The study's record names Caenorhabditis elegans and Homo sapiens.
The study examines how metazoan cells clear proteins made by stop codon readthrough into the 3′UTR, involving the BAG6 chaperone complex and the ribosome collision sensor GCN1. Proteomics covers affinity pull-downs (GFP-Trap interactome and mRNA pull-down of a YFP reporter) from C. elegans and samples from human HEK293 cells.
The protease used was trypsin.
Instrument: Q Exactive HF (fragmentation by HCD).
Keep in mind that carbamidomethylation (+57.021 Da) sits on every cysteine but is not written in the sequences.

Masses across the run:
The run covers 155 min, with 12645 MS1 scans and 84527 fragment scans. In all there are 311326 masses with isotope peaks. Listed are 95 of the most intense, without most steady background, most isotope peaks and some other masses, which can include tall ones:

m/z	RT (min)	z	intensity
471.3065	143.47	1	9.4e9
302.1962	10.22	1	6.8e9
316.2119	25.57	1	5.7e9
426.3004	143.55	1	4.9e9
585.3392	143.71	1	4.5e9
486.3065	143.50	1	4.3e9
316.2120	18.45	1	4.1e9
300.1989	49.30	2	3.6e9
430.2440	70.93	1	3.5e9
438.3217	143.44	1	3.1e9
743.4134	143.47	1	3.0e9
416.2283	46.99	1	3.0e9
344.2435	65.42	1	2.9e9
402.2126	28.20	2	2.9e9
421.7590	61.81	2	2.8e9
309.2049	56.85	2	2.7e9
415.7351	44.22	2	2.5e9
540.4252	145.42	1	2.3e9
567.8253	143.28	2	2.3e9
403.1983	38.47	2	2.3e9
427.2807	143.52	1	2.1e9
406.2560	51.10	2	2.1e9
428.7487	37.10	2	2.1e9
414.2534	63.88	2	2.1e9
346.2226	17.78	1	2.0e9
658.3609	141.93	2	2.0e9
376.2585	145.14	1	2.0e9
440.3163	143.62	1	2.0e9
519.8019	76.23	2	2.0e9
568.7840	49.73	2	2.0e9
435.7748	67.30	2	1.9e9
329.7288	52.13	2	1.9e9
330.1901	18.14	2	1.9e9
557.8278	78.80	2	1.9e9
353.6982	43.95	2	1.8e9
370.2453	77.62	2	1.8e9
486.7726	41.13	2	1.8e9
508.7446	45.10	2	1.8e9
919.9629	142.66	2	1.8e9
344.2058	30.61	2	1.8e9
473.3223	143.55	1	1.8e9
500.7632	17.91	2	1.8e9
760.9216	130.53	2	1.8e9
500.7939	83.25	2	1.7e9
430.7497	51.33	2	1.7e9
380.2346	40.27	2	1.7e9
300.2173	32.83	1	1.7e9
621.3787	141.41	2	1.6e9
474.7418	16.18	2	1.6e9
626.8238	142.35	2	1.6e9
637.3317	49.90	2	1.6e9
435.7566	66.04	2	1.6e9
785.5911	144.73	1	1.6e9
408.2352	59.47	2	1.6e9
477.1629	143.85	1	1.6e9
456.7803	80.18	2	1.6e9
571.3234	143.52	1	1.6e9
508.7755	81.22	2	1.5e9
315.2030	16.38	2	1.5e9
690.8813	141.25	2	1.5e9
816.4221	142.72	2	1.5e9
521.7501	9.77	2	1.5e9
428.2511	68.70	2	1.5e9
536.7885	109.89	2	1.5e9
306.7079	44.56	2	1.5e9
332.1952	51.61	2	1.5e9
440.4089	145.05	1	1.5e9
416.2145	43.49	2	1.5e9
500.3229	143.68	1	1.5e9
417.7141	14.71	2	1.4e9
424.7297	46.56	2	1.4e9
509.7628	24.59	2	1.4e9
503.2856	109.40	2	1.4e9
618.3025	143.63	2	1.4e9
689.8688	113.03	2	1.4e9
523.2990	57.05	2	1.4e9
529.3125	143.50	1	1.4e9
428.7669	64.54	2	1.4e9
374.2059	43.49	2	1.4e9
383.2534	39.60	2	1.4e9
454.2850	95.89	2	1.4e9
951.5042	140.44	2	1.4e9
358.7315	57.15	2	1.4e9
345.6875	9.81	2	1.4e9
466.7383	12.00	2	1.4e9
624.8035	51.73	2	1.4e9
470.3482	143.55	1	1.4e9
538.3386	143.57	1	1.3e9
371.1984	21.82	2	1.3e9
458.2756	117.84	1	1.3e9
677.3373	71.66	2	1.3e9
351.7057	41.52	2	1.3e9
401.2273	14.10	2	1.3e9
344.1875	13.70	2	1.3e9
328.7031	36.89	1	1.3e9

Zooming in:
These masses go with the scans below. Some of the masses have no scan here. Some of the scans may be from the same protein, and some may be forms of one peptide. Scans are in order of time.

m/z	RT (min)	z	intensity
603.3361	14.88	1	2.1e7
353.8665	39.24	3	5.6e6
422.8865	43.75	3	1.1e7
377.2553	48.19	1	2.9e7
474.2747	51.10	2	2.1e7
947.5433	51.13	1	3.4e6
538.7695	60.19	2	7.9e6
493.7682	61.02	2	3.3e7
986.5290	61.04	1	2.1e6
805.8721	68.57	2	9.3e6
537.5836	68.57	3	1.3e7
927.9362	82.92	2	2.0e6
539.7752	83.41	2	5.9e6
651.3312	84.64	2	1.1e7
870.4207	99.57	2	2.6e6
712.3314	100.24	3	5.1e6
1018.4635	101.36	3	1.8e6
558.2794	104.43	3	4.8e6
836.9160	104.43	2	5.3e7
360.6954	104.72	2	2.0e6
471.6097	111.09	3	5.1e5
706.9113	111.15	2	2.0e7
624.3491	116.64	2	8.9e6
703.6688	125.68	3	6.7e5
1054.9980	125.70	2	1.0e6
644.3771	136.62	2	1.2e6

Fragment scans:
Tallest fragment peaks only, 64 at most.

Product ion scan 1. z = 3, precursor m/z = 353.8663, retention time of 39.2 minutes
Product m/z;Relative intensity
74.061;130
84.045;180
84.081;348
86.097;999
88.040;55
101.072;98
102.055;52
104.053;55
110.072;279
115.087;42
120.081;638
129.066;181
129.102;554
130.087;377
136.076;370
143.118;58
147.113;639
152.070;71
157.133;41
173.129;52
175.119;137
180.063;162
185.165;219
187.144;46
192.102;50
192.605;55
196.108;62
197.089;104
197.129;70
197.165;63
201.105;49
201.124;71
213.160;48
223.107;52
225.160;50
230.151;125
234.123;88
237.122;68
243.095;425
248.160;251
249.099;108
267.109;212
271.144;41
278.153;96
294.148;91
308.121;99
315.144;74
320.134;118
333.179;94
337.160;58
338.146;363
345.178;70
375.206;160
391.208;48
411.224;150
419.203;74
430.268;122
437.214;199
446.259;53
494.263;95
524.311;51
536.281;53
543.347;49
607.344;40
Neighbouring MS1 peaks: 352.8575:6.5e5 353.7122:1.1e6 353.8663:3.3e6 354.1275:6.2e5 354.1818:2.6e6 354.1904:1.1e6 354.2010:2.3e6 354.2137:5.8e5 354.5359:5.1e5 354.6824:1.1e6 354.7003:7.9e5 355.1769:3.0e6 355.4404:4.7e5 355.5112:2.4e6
Fragment assignments: 86.097 is Imm-L/I | 147.113 is y1 | 129.102 is y1-H2O | 130.087 is y1-NH3 | 136.076 is Imm-Y | 338.146 is b3 | 84.081 is Imm-K-NH3 | 110.072 is Imm-H | 248.160 is y2 | 185.165 is internal VL-CO | 267.109 is b2 | 437.214 is b4 | 84.045 is Imm-E-H2O | 411.224 is y3 | 74.061 is y1^2 | 230.151 is y2-H2O | 320.134 is b3-H2O | 249.099 is b2-H2O | 419.203 is b4-H2O | 536.281 is b5 | 102.055 is a1 | 524.311 is y4 | 213.160 is internal VL
ID: EHAVVLYTK [99%]
Source protein: Glutaredoxin domain-containing protein (glrx-22, Q3Y400)

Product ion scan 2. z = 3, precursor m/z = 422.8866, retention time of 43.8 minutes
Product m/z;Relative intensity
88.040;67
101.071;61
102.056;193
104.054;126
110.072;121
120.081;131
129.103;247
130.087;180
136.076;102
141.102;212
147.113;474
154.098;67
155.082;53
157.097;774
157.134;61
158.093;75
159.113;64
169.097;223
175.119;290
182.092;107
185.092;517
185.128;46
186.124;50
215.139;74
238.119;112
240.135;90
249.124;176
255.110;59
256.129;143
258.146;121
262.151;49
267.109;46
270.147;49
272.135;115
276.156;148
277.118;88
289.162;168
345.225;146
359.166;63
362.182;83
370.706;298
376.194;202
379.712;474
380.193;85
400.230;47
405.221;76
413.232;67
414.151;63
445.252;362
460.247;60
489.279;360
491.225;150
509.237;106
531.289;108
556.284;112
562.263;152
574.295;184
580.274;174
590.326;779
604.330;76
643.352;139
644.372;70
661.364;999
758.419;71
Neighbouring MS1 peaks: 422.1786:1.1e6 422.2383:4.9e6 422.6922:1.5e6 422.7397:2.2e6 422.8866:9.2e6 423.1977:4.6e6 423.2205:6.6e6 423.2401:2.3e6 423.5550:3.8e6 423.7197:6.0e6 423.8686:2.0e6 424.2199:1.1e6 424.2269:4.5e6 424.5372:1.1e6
Fragment assignments: 379.712 is y7^2 | 445.252 is y4 | 370.706 is y7-H2O^2 | 175.119 is y1 | 102.056 is a1 | 574.295 is y5 | 580.274 is b5 | 289.162 is y2 | 562.263 is b5-H2O | 491.225 is b4-H2O | 110.072 is Imm-H | 272.135 is y2-NH3 | 556.284 is y5-H2O | 509.237 is b4 | 380.193 is b3 | 362.182 is b3-H2O | 158.093 is y1-NH3 | 215.139 is a2 | 758.419 is y7
ID: ELHEAIEGVNR [99%]
Source protein: Eukaryotic translation initiation factor 3 subunit K (eif-3.K, Q9XUP3)

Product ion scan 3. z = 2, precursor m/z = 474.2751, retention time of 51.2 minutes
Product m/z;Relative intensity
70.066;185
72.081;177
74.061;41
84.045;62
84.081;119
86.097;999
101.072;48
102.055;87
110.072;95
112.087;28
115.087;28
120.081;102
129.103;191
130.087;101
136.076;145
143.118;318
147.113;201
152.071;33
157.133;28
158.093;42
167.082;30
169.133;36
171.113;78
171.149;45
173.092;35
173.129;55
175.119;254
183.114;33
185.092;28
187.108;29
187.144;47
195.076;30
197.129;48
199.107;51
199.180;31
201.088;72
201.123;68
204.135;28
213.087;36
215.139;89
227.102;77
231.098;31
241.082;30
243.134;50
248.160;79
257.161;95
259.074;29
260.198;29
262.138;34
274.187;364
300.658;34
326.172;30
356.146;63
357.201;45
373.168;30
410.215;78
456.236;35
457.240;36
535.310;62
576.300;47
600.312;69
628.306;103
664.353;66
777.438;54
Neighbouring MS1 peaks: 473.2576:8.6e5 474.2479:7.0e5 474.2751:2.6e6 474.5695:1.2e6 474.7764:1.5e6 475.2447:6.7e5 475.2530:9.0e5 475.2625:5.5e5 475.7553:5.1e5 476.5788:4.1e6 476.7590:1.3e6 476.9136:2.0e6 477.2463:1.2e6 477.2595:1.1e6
Fragment assignments: 86.097 is Imm-L/I | 143.118 is a2 | 147.113 is y1 | 129.103 is y1-H2O | 72.081 is Imm-V | 84.081 is Imm-K-NH3 | 130.087 is y1-NH3 | 102.055 is Imm-E | 248.160 is y2 | 171.113 is b2 | 664.353 is y6 | 535.310 is y5 | 84.045 is Imm-E-H2O | 777.438 is y7 | 74.061 is Imm-T
ID: GIIESTVTK [95%]
Source protein: Calcium-transporting ATPase (mca-2, O76833)

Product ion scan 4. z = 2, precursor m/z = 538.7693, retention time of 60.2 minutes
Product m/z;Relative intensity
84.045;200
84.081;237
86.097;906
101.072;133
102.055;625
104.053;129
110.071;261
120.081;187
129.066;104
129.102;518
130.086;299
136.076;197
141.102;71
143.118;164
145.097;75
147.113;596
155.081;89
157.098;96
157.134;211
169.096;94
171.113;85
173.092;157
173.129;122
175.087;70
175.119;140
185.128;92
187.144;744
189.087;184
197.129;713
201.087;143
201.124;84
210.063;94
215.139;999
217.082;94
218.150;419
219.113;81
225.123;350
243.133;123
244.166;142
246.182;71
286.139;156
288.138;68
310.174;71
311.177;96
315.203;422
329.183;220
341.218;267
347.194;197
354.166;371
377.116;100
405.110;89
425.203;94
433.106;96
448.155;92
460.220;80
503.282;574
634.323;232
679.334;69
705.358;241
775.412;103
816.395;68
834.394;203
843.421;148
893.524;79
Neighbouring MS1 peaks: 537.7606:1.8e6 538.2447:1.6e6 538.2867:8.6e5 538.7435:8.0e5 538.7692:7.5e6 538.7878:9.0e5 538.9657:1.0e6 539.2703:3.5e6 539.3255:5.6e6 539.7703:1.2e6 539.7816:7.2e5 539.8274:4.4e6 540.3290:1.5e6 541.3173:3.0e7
Fragment assignments: 215.139 is a2 | 86.097 is Imm-L/I | 102.055 is a1 | 147.113 is y1 | 503.282 is y5 | 129.102 is y1-H2O | 218.150 is y2 | 354.166 is b3-H2O | 225.123 is b2-H2O | 130.086 is y1-NH3 | 705.358 is y7 | 84.081 is Imm-K-NH3 | 634.323 is y6 | 329.183 is y3-H2O | 834.394 is y8 | 84.045 is Imm-E-H2O | 347.194 is y3 | 173.092 is internal EA-CO | 286.139 is internal GVE | 201.087 is internal EA | 104.053 is Imm-M | 243.133 is b2 | 157.098 is internal GV | 425.203 is b4-H2O | 201.124 is y2-NH3 | 816.395 is y8-H2O | 288.138 is internal MGV
ID: ELEAMGVEAK [99%]
Source protein: Protein dhs-3 (dhs-3, A5JYX5)

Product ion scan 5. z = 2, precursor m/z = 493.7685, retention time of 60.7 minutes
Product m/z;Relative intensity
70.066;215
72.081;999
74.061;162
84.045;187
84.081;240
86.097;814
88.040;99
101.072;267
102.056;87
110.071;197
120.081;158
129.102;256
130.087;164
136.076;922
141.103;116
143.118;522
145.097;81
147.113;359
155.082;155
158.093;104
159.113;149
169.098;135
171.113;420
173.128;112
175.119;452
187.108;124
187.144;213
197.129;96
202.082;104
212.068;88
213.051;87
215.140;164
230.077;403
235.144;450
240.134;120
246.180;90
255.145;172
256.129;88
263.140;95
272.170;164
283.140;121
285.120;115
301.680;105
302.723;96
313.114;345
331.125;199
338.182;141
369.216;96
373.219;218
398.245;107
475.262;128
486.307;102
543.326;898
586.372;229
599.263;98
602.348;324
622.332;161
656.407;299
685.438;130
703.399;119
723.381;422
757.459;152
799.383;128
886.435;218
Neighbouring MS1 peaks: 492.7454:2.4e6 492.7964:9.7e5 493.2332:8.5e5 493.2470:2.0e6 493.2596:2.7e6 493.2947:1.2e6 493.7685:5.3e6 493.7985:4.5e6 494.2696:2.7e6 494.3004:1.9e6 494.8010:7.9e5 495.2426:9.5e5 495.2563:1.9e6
Fragment assignments: 543.326 is y5 | 86.097 is Imm-L/I | 175.119 is y1 | 235.144 is y4-NH3^2 | 230.077 is b2 | 313.114 is b3-H2O | 656.407 is y6 | 373.219 is y3 | 70.066 is Imm-P | 331.125 is b3 | 255.145 is y2-NH3 | 272.170 is y2 | 74.061 is Imm-T | 757.459 is y7 | 158.093 is y1-NH3 | 202.082 is a2 | 486.307 is y4 | 88.040 is a1 | 369.216 is internal GITP | 212.068 is b2-H2O | 213.051 is b2-NH3
ID: DNTLGITPR [99%]
Source protein: Peptidase_M13_N domain-containing protein (nep-17, O45569)

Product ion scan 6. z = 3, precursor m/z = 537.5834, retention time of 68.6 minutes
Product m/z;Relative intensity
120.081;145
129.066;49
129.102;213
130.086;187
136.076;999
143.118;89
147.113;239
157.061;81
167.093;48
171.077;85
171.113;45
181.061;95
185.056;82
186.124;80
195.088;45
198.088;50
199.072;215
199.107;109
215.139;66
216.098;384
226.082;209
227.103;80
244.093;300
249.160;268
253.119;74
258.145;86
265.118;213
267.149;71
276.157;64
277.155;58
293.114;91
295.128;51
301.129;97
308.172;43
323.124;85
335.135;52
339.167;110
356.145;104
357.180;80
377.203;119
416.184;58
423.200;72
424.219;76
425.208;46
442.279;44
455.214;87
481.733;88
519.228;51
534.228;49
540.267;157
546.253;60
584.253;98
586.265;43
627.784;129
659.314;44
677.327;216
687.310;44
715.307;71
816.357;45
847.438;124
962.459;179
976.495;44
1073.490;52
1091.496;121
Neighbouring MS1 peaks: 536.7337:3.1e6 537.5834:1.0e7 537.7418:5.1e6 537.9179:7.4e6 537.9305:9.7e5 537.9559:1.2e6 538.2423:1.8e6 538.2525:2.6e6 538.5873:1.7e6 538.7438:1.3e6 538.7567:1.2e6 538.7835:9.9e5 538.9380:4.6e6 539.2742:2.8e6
Fragment assignments: 136.076 is Imm-Y | 216.098 is a2 | 244.093 is b2 | 249.160 is internal LY-CO | 147.113 is y1 | 677.327 is y5 | 265.118 is internal YT | 129.102 is y1-H2O | 226.082 is b2-H2O | 130.086 is y1-NH3 | 962.459 is y8 | 540.267 is y4 | 627.784 is y10^2 | 847.438 is y7 | 1091.496 is y9 | 377.203 is y3 | 339.167 is y5^2 | 301.129 is internal HY | 293.114 is internal YE | 143.118 is internal GI-CO | 481.733 is y8^2 | 258.145 is y2-H2O | 357.180 is b3 | 424.219 is y7^2 | 423.200 is internal DGIH | 276.157 is y2 | 546.253 is y9^2 | 277.155 is internal LY | 1073.490 is y9-H2O | 171.113 is internal GI | 659.314 is y5-H2O | 308.172 is internal GIH
ID: NELYEDGIHYTEK [99%]
Source protein: Glutaredoxin domain-containing protein (glrx-22, Q3Y400)

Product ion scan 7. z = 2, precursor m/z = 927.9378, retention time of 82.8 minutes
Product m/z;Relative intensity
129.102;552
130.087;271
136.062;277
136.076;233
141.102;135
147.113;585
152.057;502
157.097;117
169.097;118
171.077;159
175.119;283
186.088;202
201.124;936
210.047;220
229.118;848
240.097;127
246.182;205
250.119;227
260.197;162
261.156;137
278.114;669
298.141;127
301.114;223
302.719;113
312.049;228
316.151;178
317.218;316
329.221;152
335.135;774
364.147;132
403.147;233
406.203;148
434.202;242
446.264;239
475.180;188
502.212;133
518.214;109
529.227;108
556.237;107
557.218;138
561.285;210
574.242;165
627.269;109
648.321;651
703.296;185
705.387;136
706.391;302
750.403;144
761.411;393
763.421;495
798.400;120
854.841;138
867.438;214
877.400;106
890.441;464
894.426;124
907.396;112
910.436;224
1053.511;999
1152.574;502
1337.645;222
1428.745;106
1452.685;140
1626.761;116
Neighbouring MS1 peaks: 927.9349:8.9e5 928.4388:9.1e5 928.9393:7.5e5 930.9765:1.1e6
Fragment assignments: 1053.511 is y9 | 201.124 is a2 | 229.118 is b2 | 648.321 is y6 | 147.113 is y1 | 129.102 is y1-H2O | 1152.574 is y10 | 890.441 is y8 | 761.411 is y7 | 317.218 is y3 | 130.087 is y1-NH3 | 446.264 is y4 | 136.076 is Imm-Y | 403.147 is internal SDEA | 301.114 is internal DGQ | 1337.645 is y12 | 561.285 is y5 | 246.182 is y2 | 186.088 is internal GQ | 703.296 is b7 | 316.151 is b3 | 1452.685 is y13 | 557.218 is b6-H2O | 298.141 is b3-H2O | 1626.761 is y15 | 518.214 is b5
ID: VESSDGQVYEISDEAVK [99%]
Source protein: Skp1-related protein (skr-7, G5EDY3)

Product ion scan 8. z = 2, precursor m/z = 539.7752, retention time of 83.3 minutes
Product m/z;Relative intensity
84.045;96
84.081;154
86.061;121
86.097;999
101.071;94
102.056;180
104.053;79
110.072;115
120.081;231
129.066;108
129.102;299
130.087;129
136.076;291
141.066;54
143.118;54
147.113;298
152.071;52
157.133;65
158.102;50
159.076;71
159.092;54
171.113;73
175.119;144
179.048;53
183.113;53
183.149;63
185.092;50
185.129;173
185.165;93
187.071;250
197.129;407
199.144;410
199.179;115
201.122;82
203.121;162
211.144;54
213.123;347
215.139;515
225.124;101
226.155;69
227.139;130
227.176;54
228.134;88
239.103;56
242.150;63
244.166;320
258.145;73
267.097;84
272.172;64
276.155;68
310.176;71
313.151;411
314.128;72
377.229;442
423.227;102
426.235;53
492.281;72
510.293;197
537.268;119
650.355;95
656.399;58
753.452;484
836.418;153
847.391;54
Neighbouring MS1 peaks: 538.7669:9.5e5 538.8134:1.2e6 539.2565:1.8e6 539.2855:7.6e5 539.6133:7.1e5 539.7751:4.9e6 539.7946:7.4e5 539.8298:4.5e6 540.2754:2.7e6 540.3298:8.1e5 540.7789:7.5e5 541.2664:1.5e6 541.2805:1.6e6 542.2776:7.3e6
Fragment assignments: 86.097 is Imm-L/I | 215.139 is a2 | 129.102 is y1-H2O | 147.113 is y1 | 120.081 is Imm-F | 102.056 is a1 | 84.081 is Imm-K-NH3 | 836.418 is y7 | 130.087 is y1-NH3 | 537.268 is y4 | 423.227 is y3 | 225.124 is b2-H2O | 84.045 is Imm-E-H2O | 650.355 is y5 | 258.145 is y2-H2O | 276.155 is y2
ID: EIGELNFEK [99%]
Source protein: Protein HTATIP2 (C33F10.14, Q5DX36)

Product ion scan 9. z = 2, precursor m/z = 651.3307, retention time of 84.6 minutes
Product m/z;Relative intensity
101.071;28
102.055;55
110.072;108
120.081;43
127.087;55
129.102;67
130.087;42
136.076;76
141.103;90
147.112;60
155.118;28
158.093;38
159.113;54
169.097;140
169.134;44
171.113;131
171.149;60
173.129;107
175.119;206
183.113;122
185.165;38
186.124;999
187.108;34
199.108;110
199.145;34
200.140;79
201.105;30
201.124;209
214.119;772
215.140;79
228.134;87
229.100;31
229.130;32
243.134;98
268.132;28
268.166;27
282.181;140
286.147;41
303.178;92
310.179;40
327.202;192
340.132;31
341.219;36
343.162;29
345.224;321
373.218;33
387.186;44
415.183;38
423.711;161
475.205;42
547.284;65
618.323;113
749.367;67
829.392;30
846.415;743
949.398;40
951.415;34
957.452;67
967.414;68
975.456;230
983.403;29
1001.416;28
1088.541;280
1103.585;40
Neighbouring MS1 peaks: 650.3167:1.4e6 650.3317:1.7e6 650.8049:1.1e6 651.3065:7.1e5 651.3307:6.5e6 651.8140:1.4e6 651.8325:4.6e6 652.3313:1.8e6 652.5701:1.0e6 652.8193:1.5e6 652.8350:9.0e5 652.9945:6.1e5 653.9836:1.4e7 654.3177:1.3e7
Fragment assignments: 186.124 is a2 | 214.119 is b2 | 846.415 is y8 | 345.224 is y3 | 1088.541 is y10 | 975.456 is y9 | 175.119 is y1 | 327.202 is b3 | 423.711 is y8^2 | 171.113 is internal GL | 618.323 is y6 | 243.134 is internal IE | 215.140 is internal IE-CO | 749.367 is y7 | 547.284 is y5 | 102.055 is Imm-E | 310.179 is b3-NH3 | 158.093 is y1-NH3 | 229.100 is internal PM | 201.105 is internal PM-CO | 829.392 is y8-NH3
ID: NVIEPMASDGLR [99%]
Source protein: Calcium-transporting ATPase (mca-2, O76833)

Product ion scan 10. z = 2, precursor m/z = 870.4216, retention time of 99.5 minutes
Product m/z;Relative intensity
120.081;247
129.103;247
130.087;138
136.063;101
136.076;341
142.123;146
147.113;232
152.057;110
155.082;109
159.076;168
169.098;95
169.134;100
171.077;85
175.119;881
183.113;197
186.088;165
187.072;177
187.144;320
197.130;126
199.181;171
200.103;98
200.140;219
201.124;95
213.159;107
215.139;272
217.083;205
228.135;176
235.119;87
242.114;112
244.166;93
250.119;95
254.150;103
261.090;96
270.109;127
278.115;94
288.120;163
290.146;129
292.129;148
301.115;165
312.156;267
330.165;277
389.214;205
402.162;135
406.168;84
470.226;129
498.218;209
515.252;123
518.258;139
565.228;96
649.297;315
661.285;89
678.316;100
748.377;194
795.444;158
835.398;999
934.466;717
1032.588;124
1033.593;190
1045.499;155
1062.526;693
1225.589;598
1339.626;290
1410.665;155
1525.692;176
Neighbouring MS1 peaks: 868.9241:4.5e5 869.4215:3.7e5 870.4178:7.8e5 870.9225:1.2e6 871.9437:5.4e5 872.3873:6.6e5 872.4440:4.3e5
Fragment assignments: 835.398 is y7 | 175.119 is y1 | 934.466 is y8 | 1062.526 is y9 | 1225.589 is y10 | 136.076 is Imm-Y | 187.144 is a2 | 649.297 is y5 | 1339.626 is y11 | 330.165 is b3 | 215.139 is b2 | 312.156 is b3-H2O | 200.140 is internal QV-CO | 498.218 is b5-NH3 | 389.214 is y3 | 217.083 is internal TD | 187.072 is internal DA | 228.135 is internal QV | 1525.692 is y13 | 159.076 is internal DA-CO | 301.115 is internal DAN | 186.088 is internal AN | 288.120 is internal TDA | 1045.499 is y9-NH3 | 1410.665 is y12 | 292.129 is internal YQ | 518.258 is y4 | 402.162 is internal TDAN | 290.146 is y2 | 270.109 is internal TDA-H2O | 197.130 is b2-H2O | 515.252 is b5 | 678.316 is b6 | 261.090 is internal ME | 250.119 is internal NY-CO | 278.115 is internal NY | 661.285 is b6-NH3
ID: ITDANYQVSVMEVDR [99%]
Source protein: Peptidase_M13_N domain-containing protein (nep-17, O45569)

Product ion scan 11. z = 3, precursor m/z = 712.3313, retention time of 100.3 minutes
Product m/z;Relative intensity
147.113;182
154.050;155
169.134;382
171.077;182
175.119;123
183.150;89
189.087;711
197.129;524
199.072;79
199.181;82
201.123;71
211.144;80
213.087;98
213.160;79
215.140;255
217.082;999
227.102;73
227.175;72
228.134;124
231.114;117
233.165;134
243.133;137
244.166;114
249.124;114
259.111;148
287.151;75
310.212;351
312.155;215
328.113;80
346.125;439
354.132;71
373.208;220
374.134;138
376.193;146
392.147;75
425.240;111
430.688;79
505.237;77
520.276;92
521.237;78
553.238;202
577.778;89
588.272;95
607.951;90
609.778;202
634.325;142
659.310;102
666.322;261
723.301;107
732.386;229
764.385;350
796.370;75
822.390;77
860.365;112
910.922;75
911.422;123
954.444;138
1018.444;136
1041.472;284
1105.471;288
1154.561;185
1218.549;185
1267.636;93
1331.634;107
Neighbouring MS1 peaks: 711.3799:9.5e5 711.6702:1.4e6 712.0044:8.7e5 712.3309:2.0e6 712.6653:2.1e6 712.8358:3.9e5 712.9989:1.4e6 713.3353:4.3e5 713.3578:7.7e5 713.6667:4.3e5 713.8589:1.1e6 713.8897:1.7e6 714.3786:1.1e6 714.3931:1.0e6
Fragment assignments: 217.082 is b2 | 189.087 is a2 | 197.129 is internal PV | 346.125 is b3 | 169.134 is internal PV-CO | 310.212 is internal PVL | 764.385 is y15^2 | 1105.471 is y11 | 1041.472 is y11-CH4SO | 666.322 is y13^2 | 732.386 is y15-CH4SO^2 | 312.155 is internal DPV | 609.778 is y12^2 | 553.238 is y11^2 | 1218.549 is y12 | 1154.561 is y12-CH4SO | 376.193 is y4 | 634.325 is y13-CH4SO^2 | 954.444 is y10-CH4SO | 374.134 is internal EFD-H2O | 1018.444 is y10 | 175.119 is y1 | 860.365 is y8 | 425.240 is internal DPVL | 723.301 is y7 | 1331.634 is y13 | 659.310 is y7-CH4SO | 213.087 is internal DP | 588.272 is y6-CH4SO | 1267.636 is y13-CH4SO | 577.778 is y12-CH4SO^2 | 199.181 is internal LL-CO | 328.113 is b3-H2O | 199.072 is b2-H2O | 430.688 is y8^2 | 213.160 is internal VL | 521.237 is y11-CH4SO^2 | 505.237 is y5 | 392.147 is internal EFD | 796.370 is y8-CH4SO | 227.175 is internal LL | 201.123 is internal LS
ID: SEEFDPVLLSGTHAM(ox)EGSGR [99%]
Source protein: Calcium-transporting ATPase (mca-2, O76833)

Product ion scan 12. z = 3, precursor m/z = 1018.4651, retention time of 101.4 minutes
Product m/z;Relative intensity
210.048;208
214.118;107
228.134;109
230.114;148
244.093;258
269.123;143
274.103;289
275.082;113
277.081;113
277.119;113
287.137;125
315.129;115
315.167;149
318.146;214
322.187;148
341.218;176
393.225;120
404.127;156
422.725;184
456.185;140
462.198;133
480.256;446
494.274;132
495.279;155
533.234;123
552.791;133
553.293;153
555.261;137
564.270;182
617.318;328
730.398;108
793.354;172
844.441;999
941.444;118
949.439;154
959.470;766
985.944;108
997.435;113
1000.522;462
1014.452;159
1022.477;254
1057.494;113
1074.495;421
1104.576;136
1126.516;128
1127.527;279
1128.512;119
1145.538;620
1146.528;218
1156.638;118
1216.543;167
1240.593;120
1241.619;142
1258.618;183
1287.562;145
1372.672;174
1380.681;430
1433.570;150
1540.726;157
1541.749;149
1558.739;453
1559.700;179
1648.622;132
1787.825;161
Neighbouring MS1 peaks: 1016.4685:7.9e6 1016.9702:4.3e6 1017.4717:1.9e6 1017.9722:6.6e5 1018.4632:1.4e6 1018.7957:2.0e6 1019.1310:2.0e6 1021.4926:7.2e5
Fragment assignments: 844.441 is y8 | 959.470 is y9 | 1145.538 is y11 | 1558.739 is y15 | 480.256 is y4 | 1074.495 is y10 | 617.318 is y5 | 1127.527 is y11-H2O | 244.093 is internal EN | 1022.477 is y20^2 | 318.146 is b3-H2O | 422.725 is y8^2 | 1258.618 is y12 | 564.270 is y11-H2O^2 | 1372.672 is y13 | 1216.543 is y23^2 | 1787.825 is y17 | 1540.726 is y15-H2O | 949.439 is y18-H2O^2 | 230.114 is internal QT | 322.187 is y2 | 1287.562 is b26^2 | 269.123 is internal TQG-H2O | 462.198 is b5-H2O | 287.137 is internal TQG | 533.234 is b6-H2O | 393.225 is y3 | 1240.593 is y12-H2O | 1128.512 is y11-NH3 | 315.129 is internal QGE | 228.134 is internal NI | 730.398 is y6
ID: ATYGSAACIDGAQTQGENIADN(deam)GGIHSAFR [99%]
Source protein: Peptidase_M13_N domain-containing protein (nep-17, O45569)

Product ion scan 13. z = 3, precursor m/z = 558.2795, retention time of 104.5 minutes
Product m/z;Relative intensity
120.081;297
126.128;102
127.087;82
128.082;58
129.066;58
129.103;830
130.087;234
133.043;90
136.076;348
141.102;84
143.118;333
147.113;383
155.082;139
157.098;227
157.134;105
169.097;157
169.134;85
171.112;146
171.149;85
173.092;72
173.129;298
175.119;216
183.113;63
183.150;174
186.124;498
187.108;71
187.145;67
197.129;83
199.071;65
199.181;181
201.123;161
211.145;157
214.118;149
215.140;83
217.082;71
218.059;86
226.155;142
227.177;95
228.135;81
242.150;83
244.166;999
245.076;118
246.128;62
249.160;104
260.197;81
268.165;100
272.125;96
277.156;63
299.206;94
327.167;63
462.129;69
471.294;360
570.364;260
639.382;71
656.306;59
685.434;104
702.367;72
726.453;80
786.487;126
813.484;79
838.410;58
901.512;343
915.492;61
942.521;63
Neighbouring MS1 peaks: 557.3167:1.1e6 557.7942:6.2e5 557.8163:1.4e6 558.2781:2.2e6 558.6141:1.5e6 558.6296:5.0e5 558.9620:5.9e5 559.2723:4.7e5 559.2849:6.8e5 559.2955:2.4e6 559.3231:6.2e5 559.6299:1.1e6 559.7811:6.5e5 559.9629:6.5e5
Fragment assignments: 244.166 is y2 | 129.103 is a2 | 147.113 is y1 | 471.294 is y5 | 570.364 is y6 | 130.087 is y1-NH3 | 157.098 is b2 | 214.118 is internal VGG | 226.155 is y2-H2O | 268.165 is internal GIP | 272.125 is b3 | 133.043 is Imm-C(cam) | 228.135 is internal GGI | 726.453 is y8 | 813.484 is y9 | 462.129 is internal DECG | 942.521 is y10
ID: GVDECGIESGVVGGIPK [99%]
Source protein: Cathepsin B-like cysteine proteinase 6 (cpr-6, P43510)

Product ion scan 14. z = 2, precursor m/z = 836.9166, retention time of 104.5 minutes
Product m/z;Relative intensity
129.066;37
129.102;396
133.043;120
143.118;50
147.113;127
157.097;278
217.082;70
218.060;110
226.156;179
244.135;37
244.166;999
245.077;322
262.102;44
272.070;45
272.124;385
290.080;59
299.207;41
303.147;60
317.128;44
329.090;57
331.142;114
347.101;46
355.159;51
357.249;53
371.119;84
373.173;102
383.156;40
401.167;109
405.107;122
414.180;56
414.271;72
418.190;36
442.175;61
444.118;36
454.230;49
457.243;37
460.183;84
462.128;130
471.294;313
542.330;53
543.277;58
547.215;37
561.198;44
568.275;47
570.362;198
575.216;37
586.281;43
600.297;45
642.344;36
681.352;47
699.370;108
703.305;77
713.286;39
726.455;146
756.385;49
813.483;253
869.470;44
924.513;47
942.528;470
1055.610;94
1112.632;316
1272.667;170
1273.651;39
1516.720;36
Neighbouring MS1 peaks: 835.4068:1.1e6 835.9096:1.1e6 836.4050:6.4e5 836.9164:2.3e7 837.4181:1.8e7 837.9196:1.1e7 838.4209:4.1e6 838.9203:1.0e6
Same neutral mass as scan 13, at another charge and at about the same time. The peaks in common include scan 13's b3, y1, y2, y5, y6, y8, y9 and y10.
Fragment assignments: 244.166 is y2 | 942.528 is y10 | 129.102 is a2 | 272.124 is b3 | 245.077 is internal DE | 1112.632 is y12 | 471.294 is y5 | 157.097 is b2 | 813.483 is y9 | 570.362 is y6 | 226.156 is y2-H2O | 1272.667 is y13 | 726.455 is y8 | 462.128 is internal DECG | 147.113 is y1 | 405.107 is internal DEC | 133.043 is Imm-C(cam) | 331.142 is internal CGI | 218.060 is internal CG | 401.167 is b4 | 373.173 is a4 | 1055.610 is y11 | 460.183 is internal ECGI | 414.271 is y4 | 217.082 is internal ES | 290.080 is internal EC | 329.090 is internal ECG-H2O | 357.249 is y3 | 924.513 is y10-H2O | 347.101 is internal ECG | 272.070 is internal EC-H2O | 561.198 is b5 | 383.156 is b4-H2O | 713.286 is b7-H2O | 1516.720 is y15
ID: GVDECGIESGVVGGIPK [99%]
Source protein: Cathepsin B-like cysteine proteinase 6 (cpr-6, P43510)

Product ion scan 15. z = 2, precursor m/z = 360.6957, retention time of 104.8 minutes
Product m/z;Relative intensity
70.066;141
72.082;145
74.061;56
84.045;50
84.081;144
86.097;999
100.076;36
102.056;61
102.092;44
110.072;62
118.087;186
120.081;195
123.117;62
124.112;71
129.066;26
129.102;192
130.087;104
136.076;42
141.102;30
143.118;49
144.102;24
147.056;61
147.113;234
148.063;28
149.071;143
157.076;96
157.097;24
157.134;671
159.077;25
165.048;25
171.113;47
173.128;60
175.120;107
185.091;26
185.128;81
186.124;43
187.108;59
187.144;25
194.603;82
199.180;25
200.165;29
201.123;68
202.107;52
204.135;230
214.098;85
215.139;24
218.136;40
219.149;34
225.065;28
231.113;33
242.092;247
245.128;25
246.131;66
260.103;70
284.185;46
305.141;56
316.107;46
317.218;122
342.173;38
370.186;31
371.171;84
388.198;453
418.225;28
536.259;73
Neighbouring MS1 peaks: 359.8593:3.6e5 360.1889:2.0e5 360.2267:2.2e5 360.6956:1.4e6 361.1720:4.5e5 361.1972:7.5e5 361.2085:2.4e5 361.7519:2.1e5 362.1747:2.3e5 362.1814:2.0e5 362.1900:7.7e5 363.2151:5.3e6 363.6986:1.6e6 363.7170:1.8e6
Fragment assignments: nothing assigned
ID: no reliable match

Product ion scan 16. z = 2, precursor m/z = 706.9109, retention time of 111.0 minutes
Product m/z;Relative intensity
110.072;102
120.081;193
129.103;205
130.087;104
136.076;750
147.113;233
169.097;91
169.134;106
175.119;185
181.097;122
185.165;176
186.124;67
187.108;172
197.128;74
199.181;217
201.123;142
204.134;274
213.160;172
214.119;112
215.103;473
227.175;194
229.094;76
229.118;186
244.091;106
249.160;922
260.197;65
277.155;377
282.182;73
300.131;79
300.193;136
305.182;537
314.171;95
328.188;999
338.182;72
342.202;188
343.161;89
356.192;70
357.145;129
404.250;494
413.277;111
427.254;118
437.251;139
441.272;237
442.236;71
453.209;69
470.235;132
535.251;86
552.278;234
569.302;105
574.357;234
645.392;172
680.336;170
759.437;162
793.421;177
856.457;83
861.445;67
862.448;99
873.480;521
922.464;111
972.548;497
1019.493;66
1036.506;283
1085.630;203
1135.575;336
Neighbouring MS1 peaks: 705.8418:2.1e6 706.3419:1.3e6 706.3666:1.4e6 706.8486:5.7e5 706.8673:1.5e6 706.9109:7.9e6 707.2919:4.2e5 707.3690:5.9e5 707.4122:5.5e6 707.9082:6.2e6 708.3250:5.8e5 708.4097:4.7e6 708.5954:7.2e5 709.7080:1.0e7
Fragment assignments: 328.188 is b3 | 305.182 is y3 | 873.480 is y9 | 972.548 is y10 | 404.250 is y4 | 215.103 is b2 | 204.134 is y2 | 441.272 is b4 | 574.357 is y6 | 147.113 is y1 | 199.181 is internal IL-CO | 129.103 is y1-H2O | 1085.630 is y11 | 227.175 is internal IL | 342.202 is internal DIL | 229.118 is internal DI | 185.165 is internal LV-CO | 213.160 is internal LV | 187.108 is a2 | 645.392 is y7 | 759.437 is y8 | 201.123 is internal VT | 300.193 is a3 | 214.119 is internal VN | 413.277 is a4 | 130.087 is y1-NH3 | 856.457 is y9-NH3 | 300.131 is internal NNA | 229.094 is internal NN | 356.192 is internal NAGI | 186.124 is y2-H2O
ID: VDILVNNAGIVTGK [99%]
Source protein: Protein dhs-3 (dhs-3, A5JYX5)

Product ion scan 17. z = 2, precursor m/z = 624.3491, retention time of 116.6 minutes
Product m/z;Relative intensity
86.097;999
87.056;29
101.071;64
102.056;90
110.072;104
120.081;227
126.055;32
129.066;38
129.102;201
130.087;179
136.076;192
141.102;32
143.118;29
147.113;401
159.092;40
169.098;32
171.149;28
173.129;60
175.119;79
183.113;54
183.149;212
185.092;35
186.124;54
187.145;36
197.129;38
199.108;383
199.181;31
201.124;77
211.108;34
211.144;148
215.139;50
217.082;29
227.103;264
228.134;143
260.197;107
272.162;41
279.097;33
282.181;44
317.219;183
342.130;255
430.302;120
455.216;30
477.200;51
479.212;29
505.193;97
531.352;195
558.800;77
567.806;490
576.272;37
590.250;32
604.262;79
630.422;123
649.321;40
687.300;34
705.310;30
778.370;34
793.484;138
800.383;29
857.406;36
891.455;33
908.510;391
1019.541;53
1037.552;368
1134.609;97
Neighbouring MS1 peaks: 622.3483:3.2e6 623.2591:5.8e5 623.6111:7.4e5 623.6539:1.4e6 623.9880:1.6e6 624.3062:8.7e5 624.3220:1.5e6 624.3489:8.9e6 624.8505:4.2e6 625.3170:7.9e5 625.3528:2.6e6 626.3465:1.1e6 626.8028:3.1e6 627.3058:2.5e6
Fragment assignments: 86.097 is Imm-L/I | 567.806 is y10^2 | 147.113 is y1 | 908.510 is y8 | 199.108 is internal PE-CO | 1037.552 is y9 | 227.103 is internal PE | 342.130 is internal PED | 183.149 is a2 | 129.102 is y1-H2O | 531.352 is y5 | 136.076 is Imm-Y | 317.219 is y3 | 130.087 is y1-NH3 | 211.144 is b2 | 793.484 is y7 | 630.422 is y6 | 430.302 is y4 | 260.197 is y2 | 1134.609 is y10 | 505.193 is internal PEDY | 102.056 is Imm-E | 604.262 is internal PEDYV | 201.124 is internal VT | 558.800 is y10-H2O^2 | 173.129 is internal VT-CO | 183.113 is internal VT-H2O | 1019.541 is y9-H2O | 215.139 is internal TL | 272.162 is internal TLG | 197.129 is internal TL-H2O | 187.145 is internal TL-CO | 279.097 is internal DY | 705.310 is internal PEDYVT | 455.216 is b4 | 800.383 is b7-H2O | 479.212 is internal DYVT
ID: LPEDYVTLGIK [99%]
Source protein: Transthyretin-like family protein (ttr-48, Q23378)

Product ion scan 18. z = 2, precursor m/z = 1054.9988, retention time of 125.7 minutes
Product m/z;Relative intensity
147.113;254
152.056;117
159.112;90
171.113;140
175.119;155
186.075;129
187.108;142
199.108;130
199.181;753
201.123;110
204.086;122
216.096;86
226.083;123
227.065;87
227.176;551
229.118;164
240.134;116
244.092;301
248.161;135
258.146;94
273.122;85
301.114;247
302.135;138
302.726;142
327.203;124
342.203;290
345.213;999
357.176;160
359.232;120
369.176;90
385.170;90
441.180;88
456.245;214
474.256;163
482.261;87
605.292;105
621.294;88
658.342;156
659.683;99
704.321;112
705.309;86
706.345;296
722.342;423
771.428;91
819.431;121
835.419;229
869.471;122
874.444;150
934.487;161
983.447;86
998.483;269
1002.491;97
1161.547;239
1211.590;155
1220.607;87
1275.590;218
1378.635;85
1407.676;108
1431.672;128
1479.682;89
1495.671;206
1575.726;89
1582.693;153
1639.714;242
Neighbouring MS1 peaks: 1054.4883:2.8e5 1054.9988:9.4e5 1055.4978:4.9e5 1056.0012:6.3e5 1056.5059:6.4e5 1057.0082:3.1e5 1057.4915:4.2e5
Fragment assignments: 345.213 is y3 | 199.181 is a2 | 227.176 is b2 | 722.342 is y6 | 244.092 is internal DQ | 342.203 is b3 | 998.483 is y8 | 147.113 is y1 | 301.114 is internal DQG | 1639.714 is y14 | 1161.547 is y9 | 835.419 is y7 | 1275.590 is y10 | 456.245 is y4-H2O | 1495.671 is y12 | 229.118 is internal LD | 474.256 is y4 | 934.487 is y8-CH4SO | 357.176 is internal LDQ | 658.342 is y6-CH4SO | 1211.590 is y10-CH4SO | 1582.693 is y13 | 171.113 is internal PT-CO | 248.161 is y2 | 199.108 is internal PT | 1431.672 is y12-CH4SO | 327.203 is y3-H2O | 704.321 is y6-H2O | 201.123 is internal LD-CO | 771.428 is y7-CH4SO | 1575.726 is y14-CH4SO | 621.294 is y5 | 441.180 is internal YNY | 705.309 is y6-NH3 | 216.096 is internal DQ-CO | 273.122 is internal QGS
ID: LLDQGSGYNYYITM(ox)EPTK [99%]
Source protein: Peptidase_M13_N domain-containing protein (nep-17, O45569)

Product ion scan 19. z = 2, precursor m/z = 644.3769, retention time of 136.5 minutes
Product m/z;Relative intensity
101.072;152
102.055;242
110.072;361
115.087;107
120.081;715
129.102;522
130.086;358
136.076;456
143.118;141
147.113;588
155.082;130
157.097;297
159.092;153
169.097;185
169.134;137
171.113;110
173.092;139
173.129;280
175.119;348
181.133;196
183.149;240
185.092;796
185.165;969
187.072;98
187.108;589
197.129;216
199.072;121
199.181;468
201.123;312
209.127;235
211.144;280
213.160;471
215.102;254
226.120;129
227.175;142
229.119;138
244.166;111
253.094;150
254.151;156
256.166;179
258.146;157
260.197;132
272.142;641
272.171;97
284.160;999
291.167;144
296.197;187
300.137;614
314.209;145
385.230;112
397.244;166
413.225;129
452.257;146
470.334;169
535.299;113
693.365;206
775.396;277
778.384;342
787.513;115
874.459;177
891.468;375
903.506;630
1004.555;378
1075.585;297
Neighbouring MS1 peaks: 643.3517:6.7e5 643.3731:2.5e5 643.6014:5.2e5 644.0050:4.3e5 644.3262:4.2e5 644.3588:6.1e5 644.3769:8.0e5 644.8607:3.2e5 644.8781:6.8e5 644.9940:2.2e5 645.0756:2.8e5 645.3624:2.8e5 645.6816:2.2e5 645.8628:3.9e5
Fragment assignments: 185.165 is a2 | 120.081 is Imm-F | 903.506 is y8 | 213.160 is b2 | 175.119 is y1 | 1075.585 is y10 | 693.365 is y6 | 296.197 is b3-H2O | 452.257 is y8^2 | 314.209 is b3
ID: IVTAPLGLFSNR [90%]
Source protein: Protein HTATIP2 (C33F10.14, Q5DX36)

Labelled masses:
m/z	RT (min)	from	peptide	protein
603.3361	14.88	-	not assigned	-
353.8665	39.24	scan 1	EHAVVLYTK	glrx-22
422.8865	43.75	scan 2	ELHEAIEGVNR	eif-3.K
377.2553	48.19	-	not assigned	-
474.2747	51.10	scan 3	GIIESTVTK	mca-2
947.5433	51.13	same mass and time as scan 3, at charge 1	GIIESTVTK	mca-2
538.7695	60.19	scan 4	ELEAMGVEAK	dhs-3
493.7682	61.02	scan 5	DNTLGITPR	nep-17
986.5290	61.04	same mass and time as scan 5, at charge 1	DNTLGITPR	nep-17
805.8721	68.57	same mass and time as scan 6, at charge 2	NELYEDGIHYTEK	glrx-22
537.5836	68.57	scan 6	NELYEDGIHYTEK	glrx-22
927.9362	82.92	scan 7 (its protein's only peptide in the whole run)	VESSDGQVYEISDEAVK	skr-7 (rests on one peptide)
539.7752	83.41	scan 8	EIGELNFEK	C33F10.14
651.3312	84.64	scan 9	NVIEPMASDGLR	mca-2
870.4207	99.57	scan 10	ITDANYQVSVMEVDR	nep-17
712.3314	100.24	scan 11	SEEFDPVLLSGTHAM(ox)EGSGR	mca-2
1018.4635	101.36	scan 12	ATYGSAACIDGAQTQGENIADN(deam)GGIHSAFR	nep-17
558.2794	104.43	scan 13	GVDECGIESGVVGGIPK	cpr-6
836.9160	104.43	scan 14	GVDECGIESGVVGGIPK	cpr-6
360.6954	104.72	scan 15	not assigned	-
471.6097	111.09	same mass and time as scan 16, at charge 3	VDILVNNAGIVTGK	dhs-3
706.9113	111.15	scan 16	VDILVNNAGIVTGK	dhs-3
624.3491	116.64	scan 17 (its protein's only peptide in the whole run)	LPEDYVTLGIK	ttr-48 (rests on one peptide)
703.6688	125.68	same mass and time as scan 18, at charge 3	LLDQGSGYNYYITM(ox)EPTK	nep-17
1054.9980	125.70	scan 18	LLDQGSGYNYYITM(ox)EPTK	nep-17
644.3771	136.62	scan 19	IVTAPLGLFSNR	C33F10.14

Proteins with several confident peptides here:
- Scans 1 and 6: 2 peptides of Glutaredoxin domain-containing protein (glrx-22, Q3Y400). These scans cover residues 26-34 and 45-57 of its 131 residues.
- Scans 3, 9 and 11: 3 peptides of Calcium-transporting ATPase (mca-2, O76833). These scans cover residues 225-244, 585-596 and 740-748 of its 1158 residues.
- Scans 4 and 16: 2 peptides of Protein dhs-3 (dhs-3, A5JYX5). These scans cover residues 84-93 and 119-132 of its 309 residues.
- Scans 5, 10, 12 and 18: 4 peptides of Peptidase_M13_N domain-containing protein (nep-17, O45569). These scans cover residues 380-397, 408-416, 711-740 and 1142-1156 of its 1589 residues.
- Scans 8 and 19: 2 peptides of Protein HTATIP2 (C33F10.14, Q5DX36). These scans cover residues 134-142 and 167-178 of its 218 residues.